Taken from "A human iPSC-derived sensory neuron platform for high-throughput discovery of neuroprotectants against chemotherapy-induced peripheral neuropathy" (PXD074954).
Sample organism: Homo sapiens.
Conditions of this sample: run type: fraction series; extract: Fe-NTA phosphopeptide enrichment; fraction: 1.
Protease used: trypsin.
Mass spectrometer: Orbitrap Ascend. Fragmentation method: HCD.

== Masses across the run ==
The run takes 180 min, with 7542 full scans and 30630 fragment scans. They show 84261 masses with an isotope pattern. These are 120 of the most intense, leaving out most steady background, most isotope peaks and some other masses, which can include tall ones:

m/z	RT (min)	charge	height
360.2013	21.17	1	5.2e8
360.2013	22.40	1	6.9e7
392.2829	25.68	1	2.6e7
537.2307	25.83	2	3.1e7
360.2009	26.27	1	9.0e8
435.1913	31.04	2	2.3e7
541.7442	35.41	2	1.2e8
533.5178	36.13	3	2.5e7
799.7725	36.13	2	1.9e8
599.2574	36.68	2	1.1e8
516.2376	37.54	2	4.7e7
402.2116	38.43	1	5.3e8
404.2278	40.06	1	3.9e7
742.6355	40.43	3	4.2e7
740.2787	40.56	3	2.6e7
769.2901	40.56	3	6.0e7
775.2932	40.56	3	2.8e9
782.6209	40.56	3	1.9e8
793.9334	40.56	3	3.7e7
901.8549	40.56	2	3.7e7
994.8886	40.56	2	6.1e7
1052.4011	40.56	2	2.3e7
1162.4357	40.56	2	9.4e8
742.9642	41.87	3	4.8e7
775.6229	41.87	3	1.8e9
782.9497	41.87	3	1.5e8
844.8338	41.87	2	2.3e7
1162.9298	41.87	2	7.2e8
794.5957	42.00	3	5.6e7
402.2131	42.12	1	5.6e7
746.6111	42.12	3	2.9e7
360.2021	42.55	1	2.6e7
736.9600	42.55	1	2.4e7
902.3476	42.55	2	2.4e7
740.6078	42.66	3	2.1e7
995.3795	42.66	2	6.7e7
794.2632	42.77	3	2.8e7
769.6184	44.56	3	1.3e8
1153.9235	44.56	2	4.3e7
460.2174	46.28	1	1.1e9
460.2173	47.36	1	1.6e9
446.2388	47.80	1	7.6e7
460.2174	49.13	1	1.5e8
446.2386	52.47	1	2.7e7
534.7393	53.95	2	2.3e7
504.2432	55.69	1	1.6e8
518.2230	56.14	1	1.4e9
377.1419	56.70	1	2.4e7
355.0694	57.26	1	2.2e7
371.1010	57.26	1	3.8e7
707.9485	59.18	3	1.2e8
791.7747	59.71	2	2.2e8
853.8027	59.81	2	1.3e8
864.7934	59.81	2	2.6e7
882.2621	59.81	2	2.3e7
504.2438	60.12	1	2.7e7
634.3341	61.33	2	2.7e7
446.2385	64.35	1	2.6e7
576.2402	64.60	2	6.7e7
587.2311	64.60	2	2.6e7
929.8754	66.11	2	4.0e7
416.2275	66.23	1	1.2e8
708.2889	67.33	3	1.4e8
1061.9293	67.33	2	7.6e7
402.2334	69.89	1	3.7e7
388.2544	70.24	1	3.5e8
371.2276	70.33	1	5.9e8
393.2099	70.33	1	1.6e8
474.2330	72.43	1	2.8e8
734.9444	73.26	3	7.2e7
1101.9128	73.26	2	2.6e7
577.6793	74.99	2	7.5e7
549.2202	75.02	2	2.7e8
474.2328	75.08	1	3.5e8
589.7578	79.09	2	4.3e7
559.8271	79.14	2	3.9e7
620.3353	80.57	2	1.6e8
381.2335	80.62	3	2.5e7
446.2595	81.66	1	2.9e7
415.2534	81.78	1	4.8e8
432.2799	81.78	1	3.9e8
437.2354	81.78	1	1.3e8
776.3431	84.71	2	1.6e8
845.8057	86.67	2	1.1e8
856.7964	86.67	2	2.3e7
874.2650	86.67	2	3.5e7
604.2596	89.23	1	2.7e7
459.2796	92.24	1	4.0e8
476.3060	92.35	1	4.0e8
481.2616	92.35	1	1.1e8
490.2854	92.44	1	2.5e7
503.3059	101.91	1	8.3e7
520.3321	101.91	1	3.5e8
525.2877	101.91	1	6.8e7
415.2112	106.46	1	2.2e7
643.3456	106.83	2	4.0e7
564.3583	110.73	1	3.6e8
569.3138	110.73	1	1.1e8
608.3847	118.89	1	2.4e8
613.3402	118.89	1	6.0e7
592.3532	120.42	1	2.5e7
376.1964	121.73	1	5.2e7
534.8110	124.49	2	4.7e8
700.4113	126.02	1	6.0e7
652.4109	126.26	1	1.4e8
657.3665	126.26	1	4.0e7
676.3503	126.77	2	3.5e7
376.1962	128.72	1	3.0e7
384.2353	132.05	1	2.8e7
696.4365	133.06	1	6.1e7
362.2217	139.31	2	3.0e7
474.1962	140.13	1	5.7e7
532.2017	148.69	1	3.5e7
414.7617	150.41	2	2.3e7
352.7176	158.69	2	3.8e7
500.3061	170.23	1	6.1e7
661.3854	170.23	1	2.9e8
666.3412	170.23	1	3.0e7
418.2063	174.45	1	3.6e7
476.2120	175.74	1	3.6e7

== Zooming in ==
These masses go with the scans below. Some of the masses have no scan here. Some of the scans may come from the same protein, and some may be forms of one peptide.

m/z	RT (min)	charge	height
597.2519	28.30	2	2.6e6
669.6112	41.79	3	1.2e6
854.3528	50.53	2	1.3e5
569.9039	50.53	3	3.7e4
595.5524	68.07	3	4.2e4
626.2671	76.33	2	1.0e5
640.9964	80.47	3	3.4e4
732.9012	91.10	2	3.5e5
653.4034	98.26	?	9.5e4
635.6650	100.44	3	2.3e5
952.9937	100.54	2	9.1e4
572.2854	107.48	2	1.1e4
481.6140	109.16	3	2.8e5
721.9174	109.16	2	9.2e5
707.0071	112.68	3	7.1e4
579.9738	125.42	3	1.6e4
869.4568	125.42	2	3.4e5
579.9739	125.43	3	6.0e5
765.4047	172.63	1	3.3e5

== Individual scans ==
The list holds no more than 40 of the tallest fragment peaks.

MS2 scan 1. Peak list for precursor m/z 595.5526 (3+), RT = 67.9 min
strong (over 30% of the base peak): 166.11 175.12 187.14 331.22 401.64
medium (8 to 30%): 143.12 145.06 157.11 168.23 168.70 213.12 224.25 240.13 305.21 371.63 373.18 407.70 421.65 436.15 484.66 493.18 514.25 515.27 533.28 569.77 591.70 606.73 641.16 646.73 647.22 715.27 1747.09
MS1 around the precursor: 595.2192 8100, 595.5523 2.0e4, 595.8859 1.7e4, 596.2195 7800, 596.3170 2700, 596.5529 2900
Best match: unknown

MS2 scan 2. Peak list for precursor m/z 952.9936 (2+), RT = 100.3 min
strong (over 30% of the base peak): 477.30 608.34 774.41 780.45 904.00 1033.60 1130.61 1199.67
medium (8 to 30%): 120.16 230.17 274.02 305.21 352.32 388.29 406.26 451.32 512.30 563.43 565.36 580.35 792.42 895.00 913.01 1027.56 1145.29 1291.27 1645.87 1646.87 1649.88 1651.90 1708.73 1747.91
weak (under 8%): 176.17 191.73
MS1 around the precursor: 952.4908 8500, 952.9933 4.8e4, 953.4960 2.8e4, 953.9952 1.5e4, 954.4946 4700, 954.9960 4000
Best match: [+304.2071]-TAMPS[+79.9663]PGVSQNK[+304.2071], probability 0.99
Protein: B-cell CLL/lymphoma 9-like protein (BCL9L, Q86UU0)
Peak annotations:
305.21 → intact tag
406.26 → b1
451.32 → y1
477.30 → b2
565.36 → y2
580.35 → a3
608.34 → b3
774.41 → b5-H3PO4
780.45 → y4
904.00 → prec-H3PO4^2
1027.56 → b8-H3PO4
1033.60 → y7
1199.67 → y9-H3PO4

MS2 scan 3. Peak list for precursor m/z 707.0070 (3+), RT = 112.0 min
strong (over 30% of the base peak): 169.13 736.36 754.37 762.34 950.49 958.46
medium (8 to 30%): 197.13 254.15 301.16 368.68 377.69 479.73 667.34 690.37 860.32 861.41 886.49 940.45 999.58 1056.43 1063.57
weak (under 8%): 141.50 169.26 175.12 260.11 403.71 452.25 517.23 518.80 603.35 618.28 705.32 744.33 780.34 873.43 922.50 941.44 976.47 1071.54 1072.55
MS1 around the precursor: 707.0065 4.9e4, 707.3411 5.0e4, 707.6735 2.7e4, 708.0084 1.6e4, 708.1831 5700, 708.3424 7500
Best match: [+304.2071]-M[+15.9949]TNSPVLPVGS[+79.9663]TTN[+0.9840]GSR, probability 0.65
Protein: Zinc finger E-box-binding homeobox 1 (ZEB1, P37275), if the peptide is right
Peak annotations:
169.13 → int(PV-CO)
175.12 → y1
197.13 → int(PV)
254.15 → int(PVG)
301.16 → y3-H2O
452.25 → b1
479.73 → y10-H3PO4^2
517.23 → y5-H2O
603.35 → b3-CH4SO
618.28 → y6-H2O
667.34 → b3
690.37 → b4-CH4SO
705.32 → y7-H3PO4
736.36 → b4-H2O
754.37 → b4
762.34 → y8-H3PO4
860.32 → y8
861.41 → y9-H3PO4
886.49 → b6-CH4SO
922.50 → a6
950.49 → b6
958.46 → y10-H3PO4
999.58 → b7-CH4SO
1056.43 → y10
1063.57 → b7
1071.54 → y11-H3PO4

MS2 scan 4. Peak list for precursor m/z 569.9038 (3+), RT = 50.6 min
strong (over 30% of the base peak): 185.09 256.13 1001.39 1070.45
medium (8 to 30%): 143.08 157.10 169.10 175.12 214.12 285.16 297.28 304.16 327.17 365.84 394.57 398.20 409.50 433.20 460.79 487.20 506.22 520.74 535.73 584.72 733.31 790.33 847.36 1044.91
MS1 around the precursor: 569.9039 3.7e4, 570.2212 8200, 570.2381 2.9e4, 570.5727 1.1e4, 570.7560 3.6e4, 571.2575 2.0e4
Best match: [+42.0106]-AAAAAAAPS[+79.9663]GGGGGGEEER, probability 0.99
Protein: Isoform B of Methyl-CpG-binding protein 2 (MECP2, P51608-2)
Peak annotations:
143.08 → int(AA)
157.10 → a2
169.10 → int(AP)
175.12 → y1
185.09 → b2
214.12 → int(AAA)
256.13 → b3
285.16 → int(AAAA)
304.16 → y2
327.17 → b4
398.20 → b5
433.20 → y3
487.20 → y11-H3PO4^2
535.73 → y12-H3PO4^2
584.72 → y12^2
733.31 → y7
790.33 → y8
847.36 → y9
1070.45 → y12-H3PO4

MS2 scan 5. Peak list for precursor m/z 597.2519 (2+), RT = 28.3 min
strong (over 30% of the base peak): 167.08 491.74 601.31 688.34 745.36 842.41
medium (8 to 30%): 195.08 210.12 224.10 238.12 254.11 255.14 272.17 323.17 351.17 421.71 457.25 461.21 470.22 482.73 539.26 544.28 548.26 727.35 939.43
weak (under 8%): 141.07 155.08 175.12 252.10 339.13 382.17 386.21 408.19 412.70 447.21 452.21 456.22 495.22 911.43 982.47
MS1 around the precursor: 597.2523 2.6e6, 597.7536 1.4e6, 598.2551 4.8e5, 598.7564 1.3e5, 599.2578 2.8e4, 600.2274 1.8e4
Best match: [+42.0106]-AAS[+79.9663]PGSGSANPR, probability 0.99
Protein: CREB-regulated transcription coactivator 3 (CRTC3, Q6UUV7)
Peak annotations:
155.08 → int(PG)
167.08 → b2-H2O
175.12 → y1
254.11 → b3-H3PO4
255.14 → y2-NH3
272.17 → y2
351.17 → b4-H3PO4
386.21 → y3
408.19 → b5-H3PO4
412.70 → y9-H2O^2
421.71 → y9^2
456.22 → y10-H3PO4^2
457.25 → y4
491.74 → y11-H3PO4^2
495.22 → b6-H3PO4
544.28 → y5
548.26 → prec-H3PO4^2
601.31 → y6
688.34 → y7
727.35 → y8-H2O
745.36 → y8
842.41 → y9
911.43 → y10-H3PO4
982.47 → y11-H3PO4

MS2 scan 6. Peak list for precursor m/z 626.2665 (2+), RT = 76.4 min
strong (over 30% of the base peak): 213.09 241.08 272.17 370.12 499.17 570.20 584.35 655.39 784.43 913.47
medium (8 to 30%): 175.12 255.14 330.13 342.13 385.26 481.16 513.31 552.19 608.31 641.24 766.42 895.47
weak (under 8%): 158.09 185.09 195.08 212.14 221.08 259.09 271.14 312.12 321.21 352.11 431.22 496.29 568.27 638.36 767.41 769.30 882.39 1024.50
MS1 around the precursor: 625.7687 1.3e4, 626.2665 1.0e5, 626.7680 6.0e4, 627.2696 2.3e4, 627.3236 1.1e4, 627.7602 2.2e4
Best match: [+42.0106]-S[+79.9663]EEEAAQIPR, probability 0.99
Protein: Perilipin-5 (PLIN5, Q00G26)
Peak annotations:
158.09 → y1-NH3
175.12 → y1
241.08 → b2-H3PO4
255.14 → y2-NH3
259.09 → int(EE)
271.14 → int(AAQ)
272.17 → y2
312.12 → int(EEA-H2O)
330.13 → int(EEA)
370.12 → b3-H3PO4
385.26 → y3
496.29 → y4-NH3
499.17 → b4-H3PO4
513.31 → y4
570.20 → b5-H3PO4
584.35 → y5
638.36 → y6-NH3
641.24 → b6-H3PO4
655.39 → y6
766.42 → y7-H2O
767.41 → y7-NH3
769.30 → b7-H3PO4
784.43 → y7
895.47 → y8-H2O
913.47 → y8
1024.50 → y9-H2O

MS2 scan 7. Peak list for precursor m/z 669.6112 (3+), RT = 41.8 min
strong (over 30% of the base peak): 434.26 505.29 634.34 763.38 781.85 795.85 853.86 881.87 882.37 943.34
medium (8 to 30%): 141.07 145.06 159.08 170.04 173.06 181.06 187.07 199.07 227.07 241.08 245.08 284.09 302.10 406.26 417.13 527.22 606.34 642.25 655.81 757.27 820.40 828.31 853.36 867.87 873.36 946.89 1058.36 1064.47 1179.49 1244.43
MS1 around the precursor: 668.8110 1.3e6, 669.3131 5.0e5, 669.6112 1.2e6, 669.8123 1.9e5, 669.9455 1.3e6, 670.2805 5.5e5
Best match: no confident match

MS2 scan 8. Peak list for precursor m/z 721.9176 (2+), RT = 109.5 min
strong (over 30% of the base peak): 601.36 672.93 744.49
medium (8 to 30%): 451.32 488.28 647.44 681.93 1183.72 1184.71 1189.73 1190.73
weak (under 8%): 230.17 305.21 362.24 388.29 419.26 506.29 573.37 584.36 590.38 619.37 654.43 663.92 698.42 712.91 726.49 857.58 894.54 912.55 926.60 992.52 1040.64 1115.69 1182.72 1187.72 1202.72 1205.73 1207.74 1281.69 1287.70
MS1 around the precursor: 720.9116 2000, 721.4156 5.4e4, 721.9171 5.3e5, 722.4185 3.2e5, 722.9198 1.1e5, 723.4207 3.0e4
Best match: [+304.2071]-GGS[+79.9663]LPPVK[+304.2071], probability 0.99
Protein: Metastasis-associated protein MTA1 (MTA1, Q13330)
Peak annotations:
305.21 → intact tag
362.24 → b1
419.26 → b2
451.32 → y1
488.28 → b3-H3PO4
601.36 → b4-H3PO4
647.44 → y3
672.93 → prec-H3PO4^2
698.42 → b5-H3PO4
712.91 → prec-H2O^2
726.49 → y4-H2O
744.49 → y4
857.58 → y5
894.54 → b7-H3PO4
926.60 → y6-H3PO4
992.52 → b7

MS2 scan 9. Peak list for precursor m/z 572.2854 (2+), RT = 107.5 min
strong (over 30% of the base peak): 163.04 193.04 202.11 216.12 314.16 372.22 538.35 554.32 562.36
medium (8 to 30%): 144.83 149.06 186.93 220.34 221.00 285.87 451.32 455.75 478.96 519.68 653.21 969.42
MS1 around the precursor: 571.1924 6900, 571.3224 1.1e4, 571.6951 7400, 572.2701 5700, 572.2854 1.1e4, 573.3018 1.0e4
Best match: unidentified

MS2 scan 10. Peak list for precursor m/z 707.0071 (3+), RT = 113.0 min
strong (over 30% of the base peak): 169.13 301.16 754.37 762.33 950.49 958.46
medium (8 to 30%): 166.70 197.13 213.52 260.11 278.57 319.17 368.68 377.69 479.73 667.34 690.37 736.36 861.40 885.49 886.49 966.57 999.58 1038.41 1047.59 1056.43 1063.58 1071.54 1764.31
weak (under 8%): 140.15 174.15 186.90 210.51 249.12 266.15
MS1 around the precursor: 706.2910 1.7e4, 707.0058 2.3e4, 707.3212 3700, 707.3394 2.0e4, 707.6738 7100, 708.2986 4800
Best match: [+304.2071]-M[+15.9949]TNSPVLPVGS[+79.9663]TTN[+0.9840]GSR, probability 0.70
Protein: Zinc finger E-box-binding homeobox 1 (ZEB1, P37275), if the peptide is right
Peak annotations:
169.13 → int(PV-CO)
197.13 → int(PV)
301.16 → y3-H2O
319.17 → y3
479.73 → y10-H3PO4^2
667.34 → b3
690.37 → b4-CH4SO
736.36 → b4-H2O
754.37 → b4
762.33 → y8-H3PO4
861.40 → y9-H3PO4
886.49 → b6-CH4SO
950.49 → b6
958.46 → y10-H3PO4
999.58 → b7-CH4SO
1056.43 → y10
1063.58 → b7
1071.54 → y11-H3PO4

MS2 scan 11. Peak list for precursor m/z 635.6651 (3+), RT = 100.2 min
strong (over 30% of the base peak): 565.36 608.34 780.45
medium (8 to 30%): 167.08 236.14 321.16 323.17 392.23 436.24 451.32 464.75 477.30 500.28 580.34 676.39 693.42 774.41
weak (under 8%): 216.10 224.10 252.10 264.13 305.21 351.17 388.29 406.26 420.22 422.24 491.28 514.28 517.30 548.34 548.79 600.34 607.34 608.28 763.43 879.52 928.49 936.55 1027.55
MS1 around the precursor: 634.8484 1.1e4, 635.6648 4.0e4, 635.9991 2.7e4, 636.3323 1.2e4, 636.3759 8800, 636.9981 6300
Same neutral mass as scan 2, at another charge and at about the same time. The peaks in common include that scan's b1, b2, b3, y1, y2 and y4.
Best match: [+304.2071]-TAMPS[+79.9663]PGVSQNK[+304.2071], probability 0.99
Protein: B-cell CLL/lymphoma 9-like protein (BCL9L, Q86UU0)
Peak annotations:
216.10 → int(SQ)
305.21 → intact tag
406.26 → b1
451.32 → y1
477.30 → b2
517.30 → y7^2
548.34 → y2-NH3
565.36 → y2
580.34 → a3
600.34 → y9-H3PO4^2
608.34 → b3
676.39 → y3-NH3
693.42 → y3
763.43 → y4-NH3
774.41 → b5-H3PO4
780.45 → y4
879.52 → y5
928.49 → b7-H3PO4
936.55 → y6
1027.55 → b8-H3PO4

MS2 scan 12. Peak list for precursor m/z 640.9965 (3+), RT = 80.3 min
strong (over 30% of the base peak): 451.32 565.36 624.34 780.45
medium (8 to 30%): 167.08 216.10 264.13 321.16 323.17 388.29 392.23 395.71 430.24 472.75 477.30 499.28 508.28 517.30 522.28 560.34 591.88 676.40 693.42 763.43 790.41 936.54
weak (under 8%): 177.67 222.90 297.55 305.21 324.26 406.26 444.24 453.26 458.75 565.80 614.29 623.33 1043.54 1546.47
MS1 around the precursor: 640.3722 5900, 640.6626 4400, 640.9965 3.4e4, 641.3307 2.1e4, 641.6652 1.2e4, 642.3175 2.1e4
Relative to scan 11, this peptide measures about 15.99 Da heavier. The peaks in common include scan 11's b1, b2, y1, y2, y3, y4, y6 and y7^2. Moved by the same mass: that scan's b3 to 624.34.
Best match: [+304.2071]-TAM[+15.9949]PS[+79.9663]PGVSQNK[+304.2071], probability 0.99
Protein: B-cell CLL/lymphoma 9-like protein (BCL9L, Q86UU0)
Peak annotations:
216.10 → int(SQ)
305.21 → intact tag
406.26 → b1
451.32 → y1
477.30 → b2
517.30 → y7^2
560.34 → b3-CH4SO
565.36 → y2
624.34 → b3
676.40 → y3-NH3
693.42 → y3
763.43 → y4-NH3
780.45 → y4
790.41 → b5-H3PO4
936.54 → y6
1043.54 → b8-H3PO4

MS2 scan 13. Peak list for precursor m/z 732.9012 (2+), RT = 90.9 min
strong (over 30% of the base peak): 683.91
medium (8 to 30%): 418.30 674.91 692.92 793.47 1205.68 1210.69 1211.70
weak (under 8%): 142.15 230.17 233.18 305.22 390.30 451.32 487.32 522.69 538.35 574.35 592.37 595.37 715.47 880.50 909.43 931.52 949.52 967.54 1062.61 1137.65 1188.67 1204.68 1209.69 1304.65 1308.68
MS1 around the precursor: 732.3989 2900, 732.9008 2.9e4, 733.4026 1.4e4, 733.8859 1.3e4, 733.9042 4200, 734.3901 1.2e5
Best match: [+304.2071]-IS[+79.9663]SPTGSK[+304.2071], probability 0.90; alternatively [+304.2071]-ISS[+79.9663]PTGSK[+304.2071], probability 0.05
Positional isomers that this scan does not fully resolve.
Protein: Prohibitin-2 (PHB2, Q99623)
Peak annotations for the first candidate:
305.22 → intact tag
390.30 → a1
418.30 → b1
451.32 → y1
487.32 → b2-H3PO4
538.35 → y2
574.35 → b3-H3PO4
595.37 → y3
683.91 → prec-H3PO4^2
793.47 → y5
880.50 → y6
949.52 → y7-H3PO4

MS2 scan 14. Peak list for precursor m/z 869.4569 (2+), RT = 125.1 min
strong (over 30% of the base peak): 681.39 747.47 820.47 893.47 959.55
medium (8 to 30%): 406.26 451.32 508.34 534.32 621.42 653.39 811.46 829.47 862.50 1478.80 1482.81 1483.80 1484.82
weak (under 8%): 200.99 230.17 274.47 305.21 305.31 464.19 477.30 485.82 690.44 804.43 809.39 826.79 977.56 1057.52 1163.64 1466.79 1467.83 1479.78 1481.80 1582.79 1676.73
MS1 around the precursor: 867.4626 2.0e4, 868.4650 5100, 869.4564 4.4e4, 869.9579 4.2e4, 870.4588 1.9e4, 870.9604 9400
Best match: [+304.2071]-TAGFPN[+0.9840]GS[+79.9663]LGK[+304.2071], probability 0.90
Protein: G-protein coupled receptor family C group 5 member B (GPRC5B, Q9NZH0)
Peak annotations:
305.21 → intact tag
406.26 → b1
451.32 → y1
477.30 → b2
508.34 → y2
534.32 → b3
621.42 → y3
653.39 → a4
681.39 → b4
690.44 → y4-H3PO4
747.47 → y5-H3PO4
820.47 → prec-H3PO4^2
862.50 → y6-H3PO4
893.47 → b6
959.55 → y7-H3PO4
1057.52 → y7
1163.64 → y9-H3PO4

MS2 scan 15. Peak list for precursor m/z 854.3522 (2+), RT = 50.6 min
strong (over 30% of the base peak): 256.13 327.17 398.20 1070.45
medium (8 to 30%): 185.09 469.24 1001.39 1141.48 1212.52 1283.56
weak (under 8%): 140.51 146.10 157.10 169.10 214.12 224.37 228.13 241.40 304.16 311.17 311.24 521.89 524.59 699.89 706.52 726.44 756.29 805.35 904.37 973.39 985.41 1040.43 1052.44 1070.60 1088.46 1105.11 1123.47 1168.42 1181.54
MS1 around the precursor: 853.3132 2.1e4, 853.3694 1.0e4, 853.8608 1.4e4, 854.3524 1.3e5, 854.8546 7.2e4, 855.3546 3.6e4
The same neutral mass as scan 4, in a different charge state and at about the same time. Shared peaks include that scan's b2, b3, b4, b5 and y2.
Best match: [+42.0106]-AAAAAAAPS[+79.9663]GGGGGGEEER, probability 0.99
Protein: Isoform B of Methyl-CpG-binding protein 2 (MECP2, P51608-2)
Peak annotations:
157.10 → a2
169.10 → int(AP)
185.09 → b2
214.12 → int(AAA)
228.13 → a3
256.13 → b3
304.16 → y2
311.17 → int(AAAP)
327.17 → b4
398.20 → b5
469.24 → b6
904.37 → y10
973.39 → y11-H3PO4
1070.45 → y12-H3PO4
1141.48 → y13-H3PO4
1168.42 → y12
1212.52 → y14-H3PO4
1283.56 → y15-H3PO4

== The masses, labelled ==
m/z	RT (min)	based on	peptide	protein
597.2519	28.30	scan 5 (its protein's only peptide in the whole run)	[+42.0106]-AAS[+79.9663]PGSGSANPR	CRTC3 (rests on one peptide)
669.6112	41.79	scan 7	unknown	-
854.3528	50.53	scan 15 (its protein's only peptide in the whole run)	[+42.0106]-AAAAAAAPS[+79.9663]GGGGGGEEER	MECP2 (rests on one peptide)
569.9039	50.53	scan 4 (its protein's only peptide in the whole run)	[+42.0106]-AAAAAAAPS[+79.9663]GGGGGGEEER	MECP2 (rests on one peptide)
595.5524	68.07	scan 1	unknown	-
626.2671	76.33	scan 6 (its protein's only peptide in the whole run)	[+42.0106]-S[+79.9663]EEEAAQIPR	PLIN5 (rests on one peptide)
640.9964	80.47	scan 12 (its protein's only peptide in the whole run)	[+304.2071]-TAM[+15.9949]PS[+79.9663]PGVSQNK[+304.2071]	BCL9L (rests on one peptide)
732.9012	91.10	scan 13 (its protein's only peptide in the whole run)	[+304.2071]-IS[+79.9663]SPTGSK[+304.2071] (site uncertain)	PHB2 (rests on one peptide)
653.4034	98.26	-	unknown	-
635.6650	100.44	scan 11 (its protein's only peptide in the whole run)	[+304.2071]-TAMPS[+79.9663]PGVSQNK[+304.2071]	BCL9L (rests on one peptide)
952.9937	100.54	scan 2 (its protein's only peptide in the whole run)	[+304.2071]-TAMPS[+79.9663]PGVSQNK[+304.2071]	BCL9L (rests on one peptide)
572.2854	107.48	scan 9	unknown	-
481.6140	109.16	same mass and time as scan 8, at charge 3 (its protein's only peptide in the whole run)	[+304.2071]-GGS[+79.9663]LPPVK[+304.2071]	MTA1 (rests on one peptide)
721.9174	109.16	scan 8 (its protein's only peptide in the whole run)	[+304.2071]-GGS[+79.9663]LPPVK[+304.2071]	MTA1 (rests on one peptide)
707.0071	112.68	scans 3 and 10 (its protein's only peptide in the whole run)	[+304.2071]-M[+15.9949]TNSPVLPVGS[+79.9663]TTN[+0.9840]GSR (uncertain)	ZEB1, if the peptide is right (rests on one peptide)
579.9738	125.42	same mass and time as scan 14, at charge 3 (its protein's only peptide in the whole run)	[+304.2071]-TAGFPN[+0.9840]GS[+79.9663]LGK[+304.2071]	GPRC5B (rests on one peptide)
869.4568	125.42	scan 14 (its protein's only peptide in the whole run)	[+304.2071]-TAGFPN[+0.9840]GS[+79.9663]LGK[+304.2071]	GPRC5B (rests on one peptide)
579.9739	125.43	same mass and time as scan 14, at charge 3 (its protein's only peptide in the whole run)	[+304.2071]-TAGFPN[+0.9840]GS[+79.9663]LGK[+304.2071]	GPRC5B (rests on one peptide)
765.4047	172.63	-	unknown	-